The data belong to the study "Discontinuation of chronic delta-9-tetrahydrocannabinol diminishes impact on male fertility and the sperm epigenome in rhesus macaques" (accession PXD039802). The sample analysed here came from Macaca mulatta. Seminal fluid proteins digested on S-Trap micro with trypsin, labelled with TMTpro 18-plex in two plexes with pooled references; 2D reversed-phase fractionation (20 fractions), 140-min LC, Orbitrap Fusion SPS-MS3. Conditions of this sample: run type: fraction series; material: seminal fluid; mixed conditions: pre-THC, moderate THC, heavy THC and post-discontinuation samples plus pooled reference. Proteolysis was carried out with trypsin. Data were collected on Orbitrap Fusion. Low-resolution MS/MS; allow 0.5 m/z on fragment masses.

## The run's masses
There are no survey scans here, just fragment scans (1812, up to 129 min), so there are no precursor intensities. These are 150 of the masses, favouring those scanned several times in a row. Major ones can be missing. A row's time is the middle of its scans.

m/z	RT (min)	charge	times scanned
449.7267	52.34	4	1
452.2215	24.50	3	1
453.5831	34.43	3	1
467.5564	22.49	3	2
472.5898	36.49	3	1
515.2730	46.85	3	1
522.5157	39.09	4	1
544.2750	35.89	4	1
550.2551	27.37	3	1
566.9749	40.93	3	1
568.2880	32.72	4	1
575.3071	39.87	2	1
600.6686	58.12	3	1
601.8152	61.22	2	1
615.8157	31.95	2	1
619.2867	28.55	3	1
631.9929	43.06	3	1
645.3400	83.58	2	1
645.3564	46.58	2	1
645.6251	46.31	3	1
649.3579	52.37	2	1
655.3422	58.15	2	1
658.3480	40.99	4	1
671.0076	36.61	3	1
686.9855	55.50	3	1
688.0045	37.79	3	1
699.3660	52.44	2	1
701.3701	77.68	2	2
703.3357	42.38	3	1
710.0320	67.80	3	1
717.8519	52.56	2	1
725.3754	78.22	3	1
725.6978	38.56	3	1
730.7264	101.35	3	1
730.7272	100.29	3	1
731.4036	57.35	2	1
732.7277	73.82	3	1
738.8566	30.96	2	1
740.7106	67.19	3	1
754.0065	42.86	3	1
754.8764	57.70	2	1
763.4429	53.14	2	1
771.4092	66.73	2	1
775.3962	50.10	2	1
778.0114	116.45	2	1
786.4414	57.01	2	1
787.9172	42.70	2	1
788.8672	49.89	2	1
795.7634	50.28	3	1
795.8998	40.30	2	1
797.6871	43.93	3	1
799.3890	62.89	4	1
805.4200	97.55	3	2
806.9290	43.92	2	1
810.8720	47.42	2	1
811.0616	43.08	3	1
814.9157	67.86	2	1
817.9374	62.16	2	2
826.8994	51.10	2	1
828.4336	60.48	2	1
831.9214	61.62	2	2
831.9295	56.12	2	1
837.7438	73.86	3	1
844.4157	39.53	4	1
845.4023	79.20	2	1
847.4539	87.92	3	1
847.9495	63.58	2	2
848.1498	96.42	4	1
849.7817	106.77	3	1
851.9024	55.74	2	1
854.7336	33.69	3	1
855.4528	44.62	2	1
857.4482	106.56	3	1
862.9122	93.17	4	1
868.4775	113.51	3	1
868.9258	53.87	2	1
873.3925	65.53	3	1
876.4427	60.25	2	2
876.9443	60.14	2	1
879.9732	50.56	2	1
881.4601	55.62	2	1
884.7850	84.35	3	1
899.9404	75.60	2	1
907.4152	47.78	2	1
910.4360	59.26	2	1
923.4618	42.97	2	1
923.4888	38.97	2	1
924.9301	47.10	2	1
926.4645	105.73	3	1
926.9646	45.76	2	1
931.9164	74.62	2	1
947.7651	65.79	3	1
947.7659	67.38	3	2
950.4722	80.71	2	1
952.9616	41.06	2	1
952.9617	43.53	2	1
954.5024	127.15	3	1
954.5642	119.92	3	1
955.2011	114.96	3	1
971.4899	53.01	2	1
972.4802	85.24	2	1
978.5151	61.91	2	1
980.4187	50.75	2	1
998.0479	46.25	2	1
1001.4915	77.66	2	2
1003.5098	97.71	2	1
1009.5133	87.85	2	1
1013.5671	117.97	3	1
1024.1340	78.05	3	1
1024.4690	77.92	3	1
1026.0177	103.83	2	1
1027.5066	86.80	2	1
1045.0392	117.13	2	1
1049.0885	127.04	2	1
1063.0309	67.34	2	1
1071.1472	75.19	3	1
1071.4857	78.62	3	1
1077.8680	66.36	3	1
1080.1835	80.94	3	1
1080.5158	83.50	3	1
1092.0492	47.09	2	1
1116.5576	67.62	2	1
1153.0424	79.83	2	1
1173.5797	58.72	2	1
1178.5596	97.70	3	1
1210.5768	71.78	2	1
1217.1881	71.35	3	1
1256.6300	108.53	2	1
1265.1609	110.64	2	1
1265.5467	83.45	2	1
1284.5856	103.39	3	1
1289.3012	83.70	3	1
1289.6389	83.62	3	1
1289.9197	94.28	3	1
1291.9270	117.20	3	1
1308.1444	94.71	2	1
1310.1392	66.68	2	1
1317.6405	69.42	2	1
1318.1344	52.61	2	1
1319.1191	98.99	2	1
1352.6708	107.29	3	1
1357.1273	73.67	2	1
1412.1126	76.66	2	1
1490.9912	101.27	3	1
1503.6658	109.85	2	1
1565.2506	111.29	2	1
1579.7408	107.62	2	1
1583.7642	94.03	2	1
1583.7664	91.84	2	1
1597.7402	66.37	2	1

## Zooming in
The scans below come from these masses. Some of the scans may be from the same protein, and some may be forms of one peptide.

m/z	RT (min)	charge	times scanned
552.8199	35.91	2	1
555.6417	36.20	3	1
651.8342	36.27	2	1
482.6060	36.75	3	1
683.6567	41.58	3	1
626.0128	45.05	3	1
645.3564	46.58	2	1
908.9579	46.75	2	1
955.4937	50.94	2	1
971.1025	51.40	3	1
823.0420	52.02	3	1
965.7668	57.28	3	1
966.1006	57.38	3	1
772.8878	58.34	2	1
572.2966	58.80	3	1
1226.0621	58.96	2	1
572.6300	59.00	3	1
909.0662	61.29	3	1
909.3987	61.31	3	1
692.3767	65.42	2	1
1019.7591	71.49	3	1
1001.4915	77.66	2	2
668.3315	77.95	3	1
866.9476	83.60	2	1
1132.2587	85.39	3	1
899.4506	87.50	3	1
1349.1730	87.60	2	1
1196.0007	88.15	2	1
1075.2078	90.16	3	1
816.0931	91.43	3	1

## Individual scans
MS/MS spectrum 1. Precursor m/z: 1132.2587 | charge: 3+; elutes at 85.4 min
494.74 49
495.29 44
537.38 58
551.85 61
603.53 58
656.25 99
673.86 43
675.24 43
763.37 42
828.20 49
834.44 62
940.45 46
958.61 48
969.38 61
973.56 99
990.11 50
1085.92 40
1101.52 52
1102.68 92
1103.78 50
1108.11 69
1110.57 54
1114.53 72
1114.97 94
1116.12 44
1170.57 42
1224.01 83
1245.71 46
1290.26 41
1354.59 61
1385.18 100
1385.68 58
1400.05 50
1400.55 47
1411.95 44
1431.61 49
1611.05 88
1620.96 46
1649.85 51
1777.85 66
Annotation: y7(2+) at 551.85, b4 at 763.37, b5 at 834.44, y7 at 1102.68, y7+i at 1103.78, y27(2+) at 1431.61
Likeliest peptide: [+304.2071]-EVTEAATVVAAAEAGAGEDASSPPAK[+304.2071]TER as its M+1 isotope - 25%
Source protein: Synaptic vesicle membrane protein VAT-1 homolog (VAT1, Q3I1S1), if the peptide is right

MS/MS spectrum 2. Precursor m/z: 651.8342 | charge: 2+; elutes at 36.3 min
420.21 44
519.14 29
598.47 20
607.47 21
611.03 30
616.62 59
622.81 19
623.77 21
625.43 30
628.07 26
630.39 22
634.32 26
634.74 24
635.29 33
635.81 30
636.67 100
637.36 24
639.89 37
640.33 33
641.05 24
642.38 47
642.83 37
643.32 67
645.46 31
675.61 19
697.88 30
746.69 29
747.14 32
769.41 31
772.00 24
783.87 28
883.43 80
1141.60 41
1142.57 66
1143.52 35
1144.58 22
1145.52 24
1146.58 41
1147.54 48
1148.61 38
Annotation: b1 at 420.21, a3 at 642.38, prec-18(2+) at 642.83, b4 at 769.41, y8 at 883.43
Likeliest peptide: [+304.2071]-DYSVSANSR - 90%
Source protein: L-lactate dehydrogenase (LDHC, F6R1L3)

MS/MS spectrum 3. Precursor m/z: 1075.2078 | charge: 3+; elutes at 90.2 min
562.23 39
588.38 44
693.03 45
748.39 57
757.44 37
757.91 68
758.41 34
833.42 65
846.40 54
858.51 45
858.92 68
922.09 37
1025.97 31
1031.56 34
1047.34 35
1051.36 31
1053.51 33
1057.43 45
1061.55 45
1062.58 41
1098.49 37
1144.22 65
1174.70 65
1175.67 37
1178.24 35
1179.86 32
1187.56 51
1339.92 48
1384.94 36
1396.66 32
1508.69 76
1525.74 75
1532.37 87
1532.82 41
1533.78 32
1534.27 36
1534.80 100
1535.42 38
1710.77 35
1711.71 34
Annotation: b3 at 562.23, y9(2+) at 693.03, y12(2+) at 858.92, y7 at 1174.70, y7+i at 1175.67, y17(2+) at 1187.56, b18(2+) at 1339.92, y9 at 1384.94, b10 at 1508.69, b21(2+) at 1525.74, b12 at 1710.77, b12+i at 1711.71
Likeliest peptide: [+304.2071]-AADC[+57.0215]EVEQWDSDEPIPVK[+304.2071]ELER - 90%
Source protein: Glyoxylate reductase/hydroxypyruvate reductase (GRHPR, H9G201)

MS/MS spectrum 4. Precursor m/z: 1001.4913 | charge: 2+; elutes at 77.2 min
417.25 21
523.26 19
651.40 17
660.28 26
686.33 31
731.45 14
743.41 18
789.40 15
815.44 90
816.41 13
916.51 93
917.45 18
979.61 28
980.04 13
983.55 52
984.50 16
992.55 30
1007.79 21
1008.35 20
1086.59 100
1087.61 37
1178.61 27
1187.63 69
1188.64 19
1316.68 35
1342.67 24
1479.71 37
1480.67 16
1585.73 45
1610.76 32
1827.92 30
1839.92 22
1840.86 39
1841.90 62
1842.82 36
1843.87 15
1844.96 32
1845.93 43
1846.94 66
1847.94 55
Annotation: y3 at 417.25, b2 at 523.26, y5 at 660.28, b3 at 686.33, y12-18(2+) at 731.45, y6 at 789.40, b4 at 815.44, b4+i at 816.41, b5 at 916.51, b5+i at 917.45, prec-18(2+) at 992.55, y9 at 1086.59, y9+i at 1087.61, y10 at 1187.63, y10+i at 1188.64, y11 at 1316.68, b9 at 1342.67, y12 at 1479.71, y12+i at 1480.67, b11 at 1585.73, y13 at 1610.76, b13 at 1827.92
Likeliest peptide: [+304.2071]-SMYETPSLEQDLER - 99%
Source protein: Angiotensin-converting enzyme (ACE, A0A1D5R9B8)

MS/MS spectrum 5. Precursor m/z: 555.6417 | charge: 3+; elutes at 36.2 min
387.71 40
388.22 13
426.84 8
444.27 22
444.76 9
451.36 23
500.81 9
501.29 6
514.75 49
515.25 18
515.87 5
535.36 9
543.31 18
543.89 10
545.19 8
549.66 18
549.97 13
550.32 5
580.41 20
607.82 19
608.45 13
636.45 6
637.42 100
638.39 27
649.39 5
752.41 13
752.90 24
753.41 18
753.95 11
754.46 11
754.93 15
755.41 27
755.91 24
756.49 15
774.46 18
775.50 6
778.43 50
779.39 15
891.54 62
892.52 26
Annotation: y4(2+) at 387.71, y5(2+) at 444.27, y1 at 451.36, b6(2+) at 514.75, b2 at 535.36, b7(2+) at 543.31, prec-18(3+) at 549.66, y2 at 580.41, b8(2+) at 607.82, y3 at 637.42, y3+i at 638.39, b3 at 649.39, y4 at 774.46, y4+i at 775.50, b4 at 778.43, b4+i at 779.39, b5 at 891.54, b5+i at 892.52
Likeliest peptide: [+304.2071]-TENELHGEK[+304.2071] - 99%
Source protein: Angiotensin-converting enzyme (ACE, A0A1D5R9B8)

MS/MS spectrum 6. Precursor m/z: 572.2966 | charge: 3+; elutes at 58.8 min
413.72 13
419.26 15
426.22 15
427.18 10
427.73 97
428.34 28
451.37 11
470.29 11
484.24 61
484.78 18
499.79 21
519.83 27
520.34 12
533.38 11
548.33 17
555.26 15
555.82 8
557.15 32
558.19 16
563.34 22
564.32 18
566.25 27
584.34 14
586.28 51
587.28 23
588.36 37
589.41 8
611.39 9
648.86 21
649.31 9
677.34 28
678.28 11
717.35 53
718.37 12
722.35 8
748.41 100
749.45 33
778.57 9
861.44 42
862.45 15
Annotation: y3 at 419.26, b5(2+) at 427.73, b6(2+) at 484.24, y8(2+) at 499.79, b7(2+) at 519.83, y4 at 548.33, b8(2+) at 584.34, b3 at 588.36, b3+i at 589.41, b9(2+) at 648.86, y5 at 677.34, y5+i at 678.28, b4 at 717.35, b4+i at 718.37, b10(2+) at 722.35, y6 at 748.41, y6+i at 749.45, y7 at 861.44, y7+i at 862.45
Likeliest peptide: [+304.2071]-GPEEHLAEEFPR - 99%
Source protein: Solute carrier family 38 member 10 (SLC38A10, F7FG35)

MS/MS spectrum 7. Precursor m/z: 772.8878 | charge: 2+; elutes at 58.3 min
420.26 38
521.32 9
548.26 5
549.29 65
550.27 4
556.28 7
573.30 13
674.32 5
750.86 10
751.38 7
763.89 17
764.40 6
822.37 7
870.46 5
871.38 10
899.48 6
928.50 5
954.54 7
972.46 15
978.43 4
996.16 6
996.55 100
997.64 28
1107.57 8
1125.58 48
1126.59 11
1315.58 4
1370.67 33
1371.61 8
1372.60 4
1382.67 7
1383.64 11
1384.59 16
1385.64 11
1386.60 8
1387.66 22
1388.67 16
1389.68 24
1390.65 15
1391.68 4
Annotation: b1 at 420.26, a2 at 521.32, b2 at 549.29, b2+i at 550.27, y4-17 at 556.28, y4 at 573.30, y5 at 674.32, prec-18(2+) at 763.89, b5 at 871.38, y7 at 899.48, b6-18 at 954.54, b6 at 972.46, y8-18 at 978.43, y8 at 996.55, y8+i at 997.64, y9-18 at 1107.57, y9 at 1125.58, y9+i at 1126.59, b9 at 1370.67, b9+i at 1371.61
Likeliest peptide: [+304.2071]-DEPPQTPWDR - 99%
Source protein: Apolipoprotein A-I (APOA1, F7FQM7)

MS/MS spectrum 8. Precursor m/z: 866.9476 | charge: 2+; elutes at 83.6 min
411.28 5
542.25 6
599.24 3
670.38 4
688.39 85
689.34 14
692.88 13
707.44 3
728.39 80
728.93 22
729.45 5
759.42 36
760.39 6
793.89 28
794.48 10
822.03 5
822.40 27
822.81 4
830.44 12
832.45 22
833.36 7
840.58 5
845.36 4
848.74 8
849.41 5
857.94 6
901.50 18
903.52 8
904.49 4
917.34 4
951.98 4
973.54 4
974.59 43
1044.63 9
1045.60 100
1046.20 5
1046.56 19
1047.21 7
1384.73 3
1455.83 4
Annotation: y7-18 at 670.38, y7 at 688.39, y7+i at 689.34, y8 at 759.42, y8+i at 760.39, y9 at 830.44, b5 at 832.45, b5+i at 833.36, prec-18(2+) at 857.94, y10 at 901.50, b6 at 903.52, b6+i at 904.49, b7 at 974.59, b8 at 1045.60, b11 at 1384.73, b12 at 1455.83
Likeliest peptide: [+304.2071]-DAQNVAAAPELAMGA - 90%
Source protein: Sulfhydryl oxidase (QSOX1, H9YYW9)

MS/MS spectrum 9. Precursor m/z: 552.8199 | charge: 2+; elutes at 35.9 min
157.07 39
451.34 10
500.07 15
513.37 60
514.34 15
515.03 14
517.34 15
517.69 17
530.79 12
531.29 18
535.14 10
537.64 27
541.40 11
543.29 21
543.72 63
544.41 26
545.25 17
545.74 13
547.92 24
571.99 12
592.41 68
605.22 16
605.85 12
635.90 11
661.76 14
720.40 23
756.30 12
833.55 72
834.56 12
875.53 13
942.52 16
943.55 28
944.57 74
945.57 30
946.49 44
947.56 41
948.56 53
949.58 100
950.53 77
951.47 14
Annotation: y1-18 at 157.07, y4 at 513.37, y4+i at 514.34, prec-18(2+) at 543.72, b3 at 592.41, b4 at 720.40, b5 at 833.55, b5+i at 834.56
Likeliest peptide: [+304.2071]-GTEQLPR - 90%
Source protein: Ig-like domain-containing protein (H9H2V9)

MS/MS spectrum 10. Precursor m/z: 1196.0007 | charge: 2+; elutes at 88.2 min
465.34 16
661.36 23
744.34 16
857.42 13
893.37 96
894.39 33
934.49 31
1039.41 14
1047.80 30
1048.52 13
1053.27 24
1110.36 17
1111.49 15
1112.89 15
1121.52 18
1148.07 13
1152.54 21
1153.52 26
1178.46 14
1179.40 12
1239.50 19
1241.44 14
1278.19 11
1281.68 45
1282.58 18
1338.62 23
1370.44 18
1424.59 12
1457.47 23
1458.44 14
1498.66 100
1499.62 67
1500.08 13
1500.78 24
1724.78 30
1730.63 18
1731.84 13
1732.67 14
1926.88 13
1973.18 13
Annotation: b1 at 465.34, b3 at 661.36, y8 at 893.37, y8+i at 894.39, b5 at 934.49, y9 at 1053.27, y10 at 1110.36, b7 at 1152.54, y11 at 1239.50, b8 at 1281.68, b8+i at 1282.58, b9 at 1338.62, y12 at 1370.44, y13 at 1457.47, y13+i at 1458.44, b10 at 1498.66, b10+i at 1499.62, b12 at 1724.78, y15 at 1730.63, y17 at 1926.88
Likeliest peptide: [+304.2071]-C[+57.0215]PVC[+57.0215]LSMEGC[+57.0215]PEGTTEEM - 99%
Source protein: CD177 molecule (CD177, F7H098)

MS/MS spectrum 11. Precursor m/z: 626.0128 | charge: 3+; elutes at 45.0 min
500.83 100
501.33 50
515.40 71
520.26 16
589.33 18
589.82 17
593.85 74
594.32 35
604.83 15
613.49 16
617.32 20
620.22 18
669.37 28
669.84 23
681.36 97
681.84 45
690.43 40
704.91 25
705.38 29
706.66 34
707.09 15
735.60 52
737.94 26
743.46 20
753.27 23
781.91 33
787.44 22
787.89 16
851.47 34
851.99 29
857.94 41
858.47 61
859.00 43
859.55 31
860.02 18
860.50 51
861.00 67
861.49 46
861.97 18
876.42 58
Annotation: y8(2+) at 500.83, y4 at 515.40, y10(2+) at 593.85, prec-18(3+) at 620.22, b9(2+) at 681.36, b3 at 690.43, b10(2+) at 737.94, y6 at 743.46, b11(2+) at 787.44, b12(2+) at 851.47, b5 at 876.42
Likeliest peptide: [+304.2071]-QQEGETRLDLVQR - 99%
Source protein: L-lactate dehydrogenase (LDHC, F6R1L3)

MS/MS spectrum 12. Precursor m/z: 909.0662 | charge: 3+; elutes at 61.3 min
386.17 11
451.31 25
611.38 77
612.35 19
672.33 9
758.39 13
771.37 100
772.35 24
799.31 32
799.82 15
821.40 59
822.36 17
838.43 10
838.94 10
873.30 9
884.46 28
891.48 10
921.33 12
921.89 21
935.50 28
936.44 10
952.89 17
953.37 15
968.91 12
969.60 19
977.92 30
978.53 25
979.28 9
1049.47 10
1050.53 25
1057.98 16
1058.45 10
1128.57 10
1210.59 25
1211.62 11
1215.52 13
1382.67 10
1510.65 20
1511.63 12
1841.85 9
Annotation: y3(2+) at 386.17, y1 at 451.31, y2 at 611.38, y2+i at 612.35, y8(2+) at 672.33, y10(2+) at 758.39, y3 at 771.37, y3+i at 772.35, b12(2+) at 799.31, b5 at 821.40, b5+i at 822.36, y11(2+) at 838.43, y4 at 884.46, b14(2+) at 921.33, b6 at 935.50, b6+i at 936.44, y13(2+) at 952.89, b15-18(2+) at 968.91, b15(2+) at 977.92, b7 at 1050.53, b16(2+) at 1057.98, y6 at 1128.57, b8 at 1210.59, b8+i at 1211.62, y7 at 1215.52, b10 at 1382.67, b11 at 1510.65, b11+i at 1511.63, b14 at 1841.85
Likeliest peptide: [+304.2071]-AC[+57.0215]DGINDC[+57.0215]GDQSDELC[+57.0215]C[+57.0215]K[+304.2071] - 99%
Source protein: Group XIIA secretory phospholipase A2 (CFI, F7HTT9)

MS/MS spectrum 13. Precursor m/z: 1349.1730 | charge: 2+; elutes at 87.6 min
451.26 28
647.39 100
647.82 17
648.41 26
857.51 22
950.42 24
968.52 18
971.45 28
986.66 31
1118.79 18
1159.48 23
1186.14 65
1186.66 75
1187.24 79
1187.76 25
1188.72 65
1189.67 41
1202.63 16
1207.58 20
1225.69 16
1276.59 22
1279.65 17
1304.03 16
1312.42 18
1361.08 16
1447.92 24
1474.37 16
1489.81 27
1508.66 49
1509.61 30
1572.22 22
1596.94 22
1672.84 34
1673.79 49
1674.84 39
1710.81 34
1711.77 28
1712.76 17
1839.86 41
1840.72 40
Annotation: y1 at 451.26, y3 at 647.39, y5 at 857.51, b6 at 950.42, y6-18 at 968.52, y6 at 986.66, y8 at 1188.72, y8+i at 1189.67, b8 at 1207.58, y10 at 1489.81, b10 at 1508.66, b10+i at 1509.61, b12 at 1710.81, b12+i at 1711.77, b13 at 1839.86, b13+i at 1840.72
Likeliest peptide: [+304.2071]-AADC[+57.0215]EVEQWDSDEPIPVK[+304.2071] as its M+1 isotope - 90%
Source protein: Glyoxylate reductase/hydroxypyruvate reductase (GRHPR, H9G201)

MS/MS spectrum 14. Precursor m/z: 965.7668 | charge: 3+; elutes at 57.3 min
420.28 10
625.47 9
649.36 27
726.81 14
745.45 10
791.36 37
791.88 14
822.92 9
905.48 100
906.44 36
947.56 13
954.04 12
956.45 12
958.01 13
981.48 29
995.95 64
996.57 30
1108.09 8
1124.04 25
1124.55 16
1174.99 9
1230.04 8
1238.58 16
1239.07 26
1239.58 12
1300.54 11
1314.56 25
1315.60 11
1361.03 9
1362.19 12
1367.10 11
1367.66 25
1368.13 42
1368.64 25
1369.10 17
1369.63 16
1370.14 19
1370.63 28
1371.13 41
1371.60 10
Annotation: b1 at 420.28, b3 at 649.36, y9(2+) at 726.81, y6 at 745.45, y10(2+) at 791.88, y7 at 905.48, y7+i at 906.44, y13(2+) at 958.01, b6 at 981.48, b12(2+) at 995.95, y16(2+) at 1124.04, b15(2+) at 1174.99, y18(2+) at 1238.58, b9 at 1314.56, b9+i at 1315.60, b18(2+) at 1361.03
Likeliest peptide: [+304.2071]-DNDC[+57.0215]GDMSDEK[+304.2071]DC[+57.0215]PTQPFR - 99%
Source protein: Low-density lipoprotein receptor-related protein 2 (LRP2, A0A5F8ALS4)

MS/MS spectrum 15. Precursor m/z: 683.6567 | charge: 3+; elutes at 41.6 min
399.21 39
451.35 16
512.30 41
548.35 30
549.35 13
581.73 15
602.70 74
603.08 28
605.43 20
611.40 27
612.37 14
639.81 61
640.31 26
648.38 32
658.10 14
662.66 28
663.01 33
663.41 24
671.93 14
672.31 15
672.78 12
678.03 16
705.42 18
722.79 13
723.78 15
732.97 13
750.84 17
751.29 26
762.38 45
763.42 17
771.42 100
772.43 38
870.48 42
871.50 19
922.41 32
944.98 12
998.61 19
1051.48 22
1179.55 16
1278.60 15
Annotation: y3 at 399.21, y4 at 512.30, y5 at 611.40, y5+i at 612.37, b9(2+) at 639.81, b3 at 648.38, prec-18(3+) at 678.03, b4 at 705.42, b5 at 762.38, b5+i at 763.42, y6 at 771.42, y6+i at 772.43, y7 at 870.48, y7+i at 871.50, b6 at 922.41, y8 at 998.61, b7 at 1051.48, b8 at 1179.55, b9 at 1278.60
Likeliest peptide: [+304.2071]-DNNGGC[+57.0215]EQVC[+57.0215]VLSHR - 99%
Source protein: Low-density lipoprotein receptor-related protein 2 (LRP2, A0A5F8ALS4)

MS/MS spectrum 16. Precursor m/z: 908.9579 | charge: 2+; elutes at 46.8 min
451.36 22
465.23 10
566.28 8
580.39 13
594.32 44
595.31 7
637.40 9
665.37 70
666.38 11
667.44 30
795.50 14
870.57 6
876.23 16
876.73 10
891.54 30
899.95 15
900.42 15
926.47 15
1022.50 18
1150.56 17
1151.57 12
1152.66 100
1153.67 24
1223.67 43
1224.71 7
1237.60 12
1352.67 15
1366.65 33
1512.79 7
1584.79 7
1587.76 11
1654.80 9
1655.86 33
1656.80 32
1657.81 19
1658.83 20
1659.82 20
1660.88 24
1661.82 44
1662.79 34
Annotation: y1 at 451.36, b1 at 465.23, a2 at 566.28, y2 at 580.39, b2 at 594.32, b2+i at 595.31, a3 at 637.40, b3 at 665.37, b3+i at 666.38, y3 at 667.44, y4 at 795.50, b5 at 891.54, prec-18(2+) at 899.95, y5 at 926.47, b6 at 1022.50, b7 at 1150.56, b7+i at 1151.57, y7 at 1152.66, y7+i at 1153.67, y8 at 1223.67, y8+i at 1224.71, b8 at 1237.60, y9 at 1352.67, b9 at 1366.65
Likeliest peptide: [+304.2071]-C[+57.0215]EAPEMQSEK[+304.2071] - 99%
Source protein: Podocalyxin (PODXL, A0A5F7ZB91)

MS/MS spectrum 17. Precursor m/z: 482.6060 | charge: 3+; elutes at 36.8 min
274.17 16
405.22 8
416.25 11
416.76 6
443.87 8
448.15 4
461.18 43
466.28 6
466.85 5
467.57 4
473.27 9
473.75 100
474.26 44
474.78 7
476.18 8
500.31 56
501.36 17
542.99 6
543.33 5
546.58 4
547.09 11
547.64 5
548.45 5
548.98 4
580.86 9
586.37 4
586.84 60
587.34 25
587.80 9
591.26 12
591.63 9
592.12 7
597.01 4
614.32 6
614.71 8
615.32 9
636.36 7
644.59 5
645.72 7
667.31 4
Annotation: y2 at 274.17, b5(2+) at 416.25, b1 at 461.18, b6(2+) at 473.75, y4 at 500.31, y4+i at 501.36, b8(2+) at 586.84, y5 at 615.32, b9(2+) at 636.36
Likeliest peptide: [+304.2071]-RLAADDPEVR - 98%
Source protein: Ephrin-A1 (EFNA1, A0A5F8AJF3)

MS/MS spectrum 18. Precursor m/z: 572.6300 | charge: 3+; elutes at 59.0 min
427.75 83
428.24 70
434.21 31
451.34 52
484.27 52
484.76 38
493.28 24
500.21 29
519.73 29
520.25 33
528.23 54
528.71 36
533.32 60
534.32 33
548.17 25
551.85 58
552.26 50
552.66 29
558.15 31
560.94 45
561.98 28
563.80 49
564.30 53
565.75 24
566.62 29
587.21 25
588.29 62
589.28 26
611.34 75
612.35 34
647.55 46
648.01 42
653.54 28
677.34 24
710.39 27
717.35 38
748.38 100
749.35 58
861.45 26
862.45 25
Annotation: b5(2+) at 427.75, b6(2+) at 484.27, y8(2+) at 500.21, b7(2+) at 520.25, y4 at 548.17, y9(2+) at 564.30, prec-18(3+) at 566.62, b3 at 588.29, b3+i at 589.28, y5 at 677.34, b4 at 717.35, y6 at 748.38, y6+i at 749.35, y7 at 861.45
Likeliest peptide: [+304.2071]-GPEEHLAEEFPR as its M+1 isotope - 99%
Source protein: Solute carrier family 38 member 10 (SLC38A10, F7FG35)

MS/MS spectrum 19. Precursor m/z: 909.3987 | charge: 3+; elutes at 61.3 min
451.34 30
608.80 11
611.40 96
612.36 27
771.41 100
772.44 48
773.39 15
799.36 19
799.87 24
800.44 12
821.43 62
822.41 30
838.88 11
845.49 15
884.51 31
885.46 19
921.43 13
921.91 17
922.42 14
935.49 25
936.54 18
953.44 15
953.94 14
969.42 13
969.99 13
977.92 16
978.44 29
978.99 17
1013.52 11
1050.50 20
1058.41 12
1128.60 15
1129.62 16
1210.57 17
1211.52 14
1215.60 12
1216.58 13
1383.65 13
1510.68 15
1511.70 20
Annotation: y1 at 451.34, y2 at 611.40, y2+i at 612.36, y3 at 771.41, y3+i at 772.44, b12(2+) at 799.87, b5 at 821.43, b5+i at 822.41, y11(2+) at 838.88, y4 at 884.51, y4+i at 885.46, b14(2+) at 921.91, b6 at 935.49, b6+i at 936.54, y13(2+) at 953.44, b15-18(2+) at 969.42, b15(2+) at 978.44, y5 at 1013.52, b7 at 1050.50, b16(2+) at 1058.41, y6 at 1128.60, b17-18(2+) at 1129.62, b8 at 1210.57, b8+i at 1211.52, y7 at 1215.60, b11 at 1511.70
Likeliest peptide: [+304.2071]-AC[+57.0215]DGINDC[+57.0215]GDQ[+0.9840]SDELC[+57.0215]C[+57.0215]K[+304.2071] - 45%; alternatively [+304.2071]-AC[+57.0215]DGINDC[+57.0215]GDQSDELC[+57.0215]C[+57.0215]K[+304.2071] as its M+1 isotope - 30%
A deamidated peptide is hard to tell from a heavier isotope of the unmodified one.
Source protein: Group XIIA secretory phospholipase A2 (CFI, F7HTT9), if the peptide is right

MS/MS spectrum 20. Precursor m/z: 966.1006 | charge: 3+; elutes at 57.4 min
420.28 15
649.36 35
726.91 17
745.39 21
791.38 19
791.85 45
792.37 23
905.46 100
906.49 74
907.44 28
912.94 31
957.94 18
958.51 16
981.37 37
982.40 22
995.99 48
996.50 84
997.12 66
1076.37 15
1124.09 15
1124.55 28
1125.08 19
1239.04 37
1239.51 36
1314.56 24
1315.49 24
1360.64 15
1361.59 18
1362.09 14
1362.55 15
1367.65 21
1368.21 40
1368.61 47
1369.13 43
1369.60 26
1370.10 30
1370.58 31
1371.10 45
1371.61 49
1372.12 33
Annotation: b1 at 420.28, b3 at 649.36, y9(2+) at 726.91, y6 at 745.39, y10(2+) at 791.85, b4-17 at 792.37, y7 at 905.46, y7+i at 906.49, y13(2+) at 957.94, b6 at 981.37, b6+i at 982.40, b12(2+) at 995.99, b13(2+) at 1076.37, y16(2+) at 1124.09, b16(2+) at 1239.51, b9 at 1314.56, b9+i at 1315.49
Likeliest peptide: [+304.2071]-DNDC[+57.0215]GDMSDEK[+304.2071]DC[+57.0215]PTQPFR as its M+1 isotope - 90%
Source protein: Low-density lipoprotein receptor-related protein 2 (LRP2, A0A5F8ALS4)

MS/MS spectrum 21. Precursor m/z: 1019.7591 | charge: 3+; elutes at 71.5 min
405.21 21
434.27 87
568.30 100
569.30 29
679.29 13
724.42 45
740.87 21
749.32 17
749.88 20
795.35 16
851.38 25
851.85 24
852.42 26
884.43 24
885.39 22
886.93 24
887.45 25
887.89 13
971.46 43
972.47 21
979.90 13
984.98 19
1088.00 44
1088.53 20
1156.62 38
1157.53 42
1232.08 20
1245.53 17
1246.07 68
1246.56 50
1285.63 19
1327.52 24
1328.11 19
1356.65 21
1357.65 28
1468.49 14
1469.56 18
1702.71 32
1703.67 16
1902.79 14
Annotation: y3 at 405.21, b1 at 434.27, y4 at 568.30, y4+i at 569.30, y12(2+) or b9(2+) at 679.29, y6 at 724.42, y7 at 884.43, b13(2+) at 886.93, y8 at 971.46, y8+i at 972.47, b15(2+) at 979.90, y10 at 1156.62, b20(2+) at 1245.53, y11 at 1285.63, b21(2+) at 1327.52, y12 at 1356.65, b9 at 1357.65, y13 at 1469.56
Likeliest peptide: [+304.2071]-EPGC[+57.0215]GC[+57.0215]C[+57.0215]MTC[+57.0215]ALAEGQSC[+57.0215]GVYTER - 90%
Source protein: Insulin-like growth factor-binding protein 5 (IGFBP5, F6YKJ0)

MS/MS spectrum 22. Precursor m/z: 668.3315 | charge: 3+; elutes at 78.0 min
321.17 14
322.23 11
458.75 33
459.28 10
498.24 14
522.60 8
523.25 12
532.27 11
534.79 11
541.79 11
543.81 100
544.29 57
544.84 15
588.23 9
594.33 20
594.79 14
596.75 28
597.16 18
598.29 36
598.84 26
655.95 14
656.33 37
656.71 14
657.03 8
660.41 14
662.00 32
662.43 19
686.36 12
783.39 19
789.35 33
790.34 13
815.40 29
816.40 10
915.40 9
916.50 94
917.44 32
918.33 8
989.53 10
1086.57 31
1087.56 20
Annotation: b5(2+) at 458.75, b2 at 523.25, y4 at 532.27, y9-18(2+) at 534.79, b7-18(2+) at 541.79, y9(2+) at 543.81, y10(2+) at 594.33, b8-18(2+) at 598.29, y5 at 660.41, prec-18(3+) at 662.00, b3 at 686.36, y6 at 789.35, y6+i at 790.34, b4 at 815.40, b4+i at 816.40, b5 at 916.50, b5+i at 917.44, y8 at 989.53, y9 at 1086.57, y9+i at 1087.56
Likeliest peptide: [+304.2071]-SMYETPSLEQDLER as its M+1 isotope - 99%
Source protein: Angiotensin-converting enzyme (ACE, A0A1D5R9B8)

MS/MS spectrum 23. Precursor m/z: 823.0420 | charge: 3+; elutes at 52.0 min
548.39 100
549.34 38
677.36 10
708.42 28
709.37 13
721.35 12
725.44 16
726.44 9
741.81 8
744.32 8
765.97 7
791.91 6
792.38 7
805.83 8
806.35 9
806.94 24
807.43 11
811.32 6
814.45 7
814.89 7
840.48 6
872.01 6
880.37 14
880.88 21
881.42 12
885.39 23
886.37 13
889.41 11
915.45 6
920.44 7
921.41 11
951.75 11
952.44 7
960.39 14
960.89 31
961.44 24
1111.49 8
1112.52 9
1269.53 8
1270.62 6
Annotation: y2 at 548.39, y2+i at 549.34, y3 at 708.42, y3+i at 709.37, b4 at 725.44, b4+i at 726.44, y11(2+) at 791.91, b12-18(2+) at 805.83, b12(2+) at 814.89, b13(2+) at 880.37, b5 at 885.39, b5+i at 886.37, b14(2+) at 960.39, b7 at 1111.49, b9 at 1269.53, b9+i at 1270.62
Likeliest peptide: [+304.2071]-SM[+15.9949]EGC[+57.0215]PEGTTEEMC[+57.0215]PK[+304.2071] - 90%
Source protein: CD177 molecule (CD177, F7H098)

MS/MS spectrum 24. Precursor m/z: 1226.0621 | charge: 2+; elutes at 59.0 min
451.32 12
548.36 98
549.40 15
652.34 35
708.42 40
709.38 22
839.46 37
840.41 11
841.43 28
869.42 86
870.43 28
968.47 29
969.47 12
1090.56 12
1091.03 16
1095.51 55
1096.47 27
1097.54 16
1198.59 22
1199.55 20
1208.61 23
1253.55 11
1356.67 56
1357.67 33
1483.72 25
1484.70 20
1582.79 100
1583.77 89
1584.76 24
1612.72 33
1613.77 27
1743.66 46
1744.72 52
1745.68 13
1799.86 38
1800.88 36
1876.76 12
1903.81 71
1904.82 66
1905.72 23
Against scan 23, the neutral mass is about 15.99 Da lighter. Shared peaks include scan 23's y2 and y3. Shifted by that mass: that scan's b4 to 709.38, b5 to 869.42, b7 to 1095.51, b9 to 1253.55.
Annotation: y1 at 451.32, y2 at 548.36, y2+i at 549.40, b3 at 652.34, y3 at 708.42, b4 at 709.38, y4 at 839.46, y4+i at 840.41, a5 at 841.43, b5 at 869.42, b5+i at 870.43, y5 at 968.47, y5+i at 969.47, b7 at 1095.51, b7+i at 1096.47, y6 at 1097.54, y7 at 1198.59, y7+i at 1199.55, b9 at 1253.55, y9 at 1356.67, y9+i at 1357.67, b11 at 1483.72, b11+i at 1484.70, y11 at 1582.79, y11+i at 1583.77, b12 at 1612.72, b12+i at 1613.77, b13 at 1743.66, b13+i at 1744.72, y13 at 1799.86, y13+i at 1800.88, b14 at 1903.81, b14+i at 1904.82
Likeliest peptide: [+304.2071]-SMEGC[+57.0215]PEGTTEEMC[+57.0215]PK[+304.2071] - 99%
Source protein: CD177 molecule (CD177, F7H098)

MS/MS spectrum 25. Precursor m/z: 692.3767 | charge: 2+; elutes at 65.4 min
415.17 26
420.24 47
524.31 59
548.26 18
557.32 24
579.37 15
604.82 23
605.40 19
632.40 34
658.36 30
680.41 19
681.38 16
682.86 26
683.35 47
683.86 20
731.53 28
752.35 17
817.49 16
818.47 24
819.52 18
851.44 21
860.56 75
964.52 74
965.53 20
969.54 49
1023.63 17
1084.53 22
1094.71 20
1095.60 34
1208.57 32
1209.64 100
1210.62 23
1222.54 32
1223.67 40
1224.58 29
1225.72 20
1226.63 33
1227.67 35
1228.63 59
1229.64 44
Annotation: b1 at 420.24, y4 at 524.31, b3 at 632.40, prec-18(2+) at 683.35, b4 at 731.53, y6 at 752.35, y7 at 851.44, b5 at 860.56, y8 at 964.52, y8+i at 965.53, b6 at 1023.63, b7 at 1094.71, b8 at 1209.64, b8+i at 1210.62
Likeliest peptide: [+304.2071]-DIVVEYADR - 99%
Source protein: Group XIIA secretory phospholipase A2 (CFI, F7HTT9)

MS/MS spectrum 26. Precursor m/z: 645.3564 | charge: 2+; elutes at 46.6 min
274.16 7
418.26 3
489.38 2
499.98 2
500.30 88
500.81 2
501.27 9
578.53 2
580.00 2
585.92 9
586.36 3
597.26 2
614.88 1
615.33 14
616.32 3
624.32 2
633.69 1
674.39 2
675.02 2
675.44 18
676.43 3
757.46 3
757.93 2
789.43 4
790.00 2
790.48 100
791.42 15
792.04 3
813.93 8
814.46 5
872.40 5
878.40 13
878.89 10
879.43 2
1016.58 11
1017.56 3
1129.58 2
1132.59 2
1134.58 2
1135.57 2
Compared with scan 17, this peptide measures about 156.10 Da lighter. Shared peaks include scan 17's y2, y4 and y5.
Annotation: y2 at 274.16, b1 at 418.26, b2 at 489.38, y4 at 500.30, y5 at 615.33, y5+i at 616.32, b4 at 675.44, b4+i at 676.43, b5 at 790.48, b5+i at 791.42, y8 at 872.40, b7 at 1016.58, b7+i at 1017.56
Likeliest peptide: [+304.2071]-LAADDPEVR - 99%
Source protein: Ephrin-A1 (EFNA1, A0A5F8AJF3)

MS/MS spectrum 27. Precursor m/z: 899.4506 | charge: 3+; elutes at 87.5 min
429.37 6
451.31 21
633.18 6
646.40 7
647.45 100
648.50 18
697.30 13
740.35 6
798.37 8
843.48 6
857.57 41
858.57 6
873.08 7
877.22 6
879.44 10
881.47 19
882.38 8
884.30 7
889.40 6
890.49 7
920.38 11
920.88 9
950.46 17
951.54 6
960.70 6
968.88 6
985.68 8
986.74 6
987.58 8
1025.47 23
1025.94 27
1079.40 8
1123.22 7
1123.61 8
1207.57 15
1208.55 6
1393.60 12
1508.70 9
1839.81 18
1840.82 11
Against scan 3, the neutral mass is about 527.27 Da lighter. Shared peaks include scan 3's b10. Shifted by that mass: that scan's y7 to 647.45 (y3 here), y9 to 857.57 (y5 here).
Annotation: y1 at 451.31, y3 at 647.45, y3+i at 648.50, b9(2+) at 697.30, b11(2+) at 798.37, y5 at 857.57, y5+i at 858.57, b13(2+) at 920.38, b6 at 950.46, b6+i at 951.54, b14(2+) at 968.88, b15(2+) at 1025.94, b7 at 1079.40, b17(2+) at 1123.61, b8 at 1207.57, b8+i at 1208.55, b9 at 1393.60, b10 at 1508.70, b13 at 1839.81, b13+i at 1840.82
Likeliest peptide: [+304.2071]-AADC[+57.0215]EVEQWDSDEPIPVK[+304.2071] - 99%
Source protein: Glyoxylate reductase/hydroxypyruvate reductase (GRHPR, H9G201)

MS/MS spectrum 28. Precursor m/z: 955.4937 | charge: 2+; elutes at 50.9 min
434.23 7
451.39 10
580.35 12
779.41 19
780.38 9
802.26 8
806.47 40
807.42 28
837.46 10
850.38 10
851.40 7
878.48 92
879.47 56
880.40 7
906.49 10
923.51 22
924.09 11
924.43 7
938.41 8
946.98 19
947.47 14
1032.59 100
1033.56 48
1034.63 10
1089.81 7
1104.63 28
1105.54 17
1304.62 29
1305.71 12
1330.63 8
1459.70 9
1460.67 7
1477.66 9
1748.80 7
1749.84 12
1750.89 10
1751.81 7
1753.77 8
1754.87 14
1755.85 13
Annotation: b1 at 434.23, y1 at 451.39, y2 at 580.35, b4 at 779.41, b4+i at 780.38, y4 at 806.47, b5 at 878.48, b5+i at 879.47, y6 at 1032.59, y6+i at 1033.56, b7 at 1104.63, b7+i at 1105.54, b9 at 1330.63, b10 at 1459.70, b10+i at 1460.67
Likeliest peptide: [+304.2071]-EAC[+57.0215]NVPEPEEK[+304.2071] - 99%
Source protein: IQ motif containing GTPase activating protein 2 (IQGAP2, A0A5F7ZIQ2)

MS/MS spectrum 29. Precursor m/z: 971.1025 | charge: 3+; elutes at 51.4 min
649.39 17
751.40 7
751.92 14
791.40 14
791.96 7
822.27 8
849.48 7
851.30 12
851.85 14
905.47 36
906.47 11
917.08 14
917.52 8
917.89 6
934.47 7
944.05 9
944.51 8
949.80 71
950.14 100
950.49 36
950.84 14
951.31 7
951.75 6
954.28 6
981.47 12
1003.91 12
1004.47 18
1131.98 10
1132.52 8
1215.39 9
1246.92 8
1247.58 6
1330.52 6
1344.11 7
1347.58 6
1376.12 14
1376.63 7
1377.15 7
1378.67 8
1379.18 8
Relative to scan 14, the neutral mass is about 16.01 Da heavier. Shared peaks include scan 14's b3, b6 and y7. Moved by the same mass, divided by the ion's charge: that scan's b9 to 1330.52, b12(2+) to 1003.91, y16(2+) to 1131.98.
Annotation: b3 at 649.39, b4-18 or y10(2+) at 791.40, y7 at 905.47, y7+i at 906.47, b6 at 981.47, b12(2+) at 1003.91, y16(2+) at 1131.98, b8 at 1215.39, y18(2+) or b16(2+) at 1246.92, b9 at 1330.52
Likeliest peptide: [+304.2071]-DNDC[+57.0215]GDM[+15.9949]SDEK[+304.2071]DC[+57.0215]PTQPFR - 90%
Source protein: Low-density lipoprotein receptor-related protein 2 (LRP2, A0A5F8ALS4)

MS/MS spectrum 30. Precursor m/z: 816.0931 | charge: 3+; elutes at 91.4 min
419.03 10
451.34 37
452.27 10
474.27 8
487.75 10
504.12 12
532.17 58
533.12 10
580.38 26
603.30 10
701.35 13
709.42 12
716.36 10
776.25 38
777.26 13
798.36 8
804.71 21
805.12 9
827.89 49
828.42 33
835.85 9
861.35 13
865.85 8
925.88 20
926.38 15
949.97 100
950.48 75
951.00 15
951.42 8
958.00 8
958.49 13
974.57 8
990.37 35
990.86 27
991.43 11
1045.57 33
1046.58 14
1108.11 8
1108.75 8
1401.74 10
Relative to scan 8, the neutral mass is about 713.38 Da heavier. Recurring here: that scan's b7 and b8. Shifted by that mass: scan 8's y7 to 1401.74 (y13 here).
Annotation: y4 at 474.27, y10(2+) at 532.17, y5 at 603.30, y13(2+) at 701.35, y6 at 716.36, b15(2+) at 865.85, b7 at 974.57, b8 at 1045.57, b8+i at 1046.58, b19(2+) at 1108.11, y13 at 1401.74
Likeliest peptide: [+304.2071]-DAQNVAAAPELAM[+15.9949]GALELEGR - 90%
Source protein: Sulfhydryl oxidase (QSOX1, H9YYW9)

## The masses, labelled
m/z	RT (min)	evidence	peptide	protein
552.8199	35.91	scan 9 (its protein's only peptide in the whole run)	[+304.2071]-GTEQLPR	Ig-like domain-containing protein (H9H2V9) (rests on one peptide)
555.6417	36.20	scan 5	[+304.2071]-TENELHGEK[+304.2071]	ACE
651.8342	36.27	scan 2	[+304.2071]-DYSVSANSR	LDHC
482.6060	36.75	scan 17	[+304.2071]-RLAADDPEVR	EFNA1
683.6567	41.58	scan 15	[+304.2071]-DNNGGC[+57.0215]EQVC[+57.0215]VLSHR	LRP2
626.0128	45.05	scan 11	[+304.2071]-QQEGETRLDLVQR	LDHC
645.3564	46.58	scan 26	[+304.2071]-LAADDPEVR	EFNA1
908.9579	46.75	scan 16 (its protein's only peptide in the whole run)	[+304.2071]-C[+57.0215]EAPEMQSEK[+304.2071]	PODXL (rests on one peptide)
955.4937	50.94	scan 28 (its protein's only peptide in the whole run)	[+304.2071]-EAC[+57.0215]NVPEPEEK[+304.2071]	IQGAP2 (rests on one peptide)
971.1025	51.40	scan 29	[+304.2071]-DNDC[+57.0215]GDM[+15.9949]SDEK[+304.2071]DC[+57.0215]PTQPFR	LRP2
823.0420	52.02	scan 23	[+304.2071]-SM[+15.9949]EGC[+57.0215]PEGTTEEMC[+57.0215]PK[+304.2071]	CD177
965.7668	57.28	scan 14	[+304.2071]-DNDC[+57.0215]GDMSDEK[+304.2071]DC[+57.0215]PTQPFR	LRP2
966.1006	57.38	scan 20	[+304.2071]-DNDC[+57.0215]GDMSDEK[+304.2071]DC[+57.0215]PTQPFR as its M+1 isotope	LRP2
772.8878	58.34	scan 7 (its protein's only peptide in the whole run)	[+304.2071]-DEPPQTPWDR	APOA1 (rests on one peptide)
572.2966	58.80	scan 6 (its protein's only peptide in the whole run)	[+304.2071]-GPEEHLAEEFPR	SLC38A10 (rests on one peptide)
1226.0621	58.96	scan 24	[+304.2071]-SMEGC[+57.0215]PEGTTEEMC[+57.0215]PK[+304.2071]	CD177
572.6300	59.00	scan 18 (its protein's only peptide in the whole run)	[+304.2071]-GPEEHLAEEFPR as its M+1 isotope	SLC38A10 (rests on one peptide)
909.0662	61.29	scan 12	[+304.2071]-AC[+57.0215]DGINDC[+57.0215]GDQSDELC[+57.0215]C[+57.0215]K[+304.2071]	CFI
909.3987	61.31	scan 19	[+304.2071]-AC[+57.0215]DGINDC[+57.0215]GDQ[+0.9840]SDELC[+57.0215]C[+57.0215]K[+304.2071] (only a guess)	CFI, if the peptide is right
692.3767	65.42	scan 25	[+304.2071]-DIVVEYADR	CFI
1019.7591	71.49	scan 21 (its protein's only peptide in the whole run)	[+304.2071]-EPGC[+57.0215]GC[+57.0215]C[+57.0215]MTC[+57.0215]ALAEGQSC[+57.0215]GVYTER	IGFBP5 (rests on one peptide)
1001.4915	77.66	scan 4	[+304.2071]-SMYETPSLEQDLER	ACE
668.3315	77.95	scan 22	[+304.2071]-SMYETPSLEQDLER as its M+1 isotope	ACE
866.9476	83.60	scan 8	[+304.2071]-DAQNVAAAPELAMGA	QSOX1
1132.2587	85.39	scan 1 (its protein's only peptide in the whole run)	[+304.2071]-EVTEAATVVAAAEAGAGEDASSPPAK[+304.2071]TER as its M+1 isotope (only a guess)	VAT1, if the peptide is right (rests on one peptide)
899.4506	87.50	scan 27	[+304.2071]-AADC[+57.0215]EVEQWDSDEPIPVK[+304.2071]	GRHPR
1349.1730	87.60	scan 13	[+304.2071]-AADC[+57.0215]EVEQWDSDEPIPVK[+304.2071] as its M+1 isotope	GRHPR
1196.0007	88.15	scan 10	[+304.2071]-C[+57.0215]PVC[+57.0215]LSMEGC[+57.0215]PEGTTEEM	CD177
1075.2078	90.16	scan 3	[+304.2071]-AADC[+57.0215]EVEQWDSDEPIPVK[+304.2071]ELER	GRHPR
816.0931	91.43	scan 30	[+304.2071]-DAQNVAAAPELAM[+15.9949]GALELEGR	QSOX1

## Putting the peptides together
- Scans 2 and 11: 2 peptides of L-lactate dehydrogenase (LDHC, F6R1L3). These scans cover residues 100-108 and 118-130 of its 343 residues.
- Scans 3, 13 and 27: 2 peptides of Glyoxylate reductase/hydroxypyruvate reductase (GRHPR, H9G201). These scans cover residues 26-47 of its 328 residues.
- Scans 4, 5 and 22: 2 peptides of Angiotensin-converting enzyme (ACE, A0A1D5R9B8). These scans cover residues 828-841 and 1211-1219 of its 1307 residues.
- Scans 8 and 30: 2 peptides of Sulfhydryl oxidase (QSOX1, H9YYW9). These scans cover residues 554-574 of its 747 residues.
- Scans 10, 23 and 24: 2 peptides of CD177 molecule (CD177, F7H098). These scans cover residues 157-177 of its 424 residues.
- Scans 12 and 25: 2 peptides of Group XIIA secretory phospholipase A2 (CFI, F7HTT9). These scans cover residues 239-256 and 405-413 of its 630 residues. Scan 19 may belong here too.
- Scans 14, 15, 20 and 29: 2 peptides of Low-density lipoprotein receptor-related protein 2 (LRP2, A0A5F8ALS4). These scans cover residues 665-679 and 1293-1311 of its 4660 residues.
- Scans 17 and 26: 2 peptides of Ephrin-A1 (EFNA1, A0A5F8AJF3). These scans cover residues 165-174 of its 205 residues.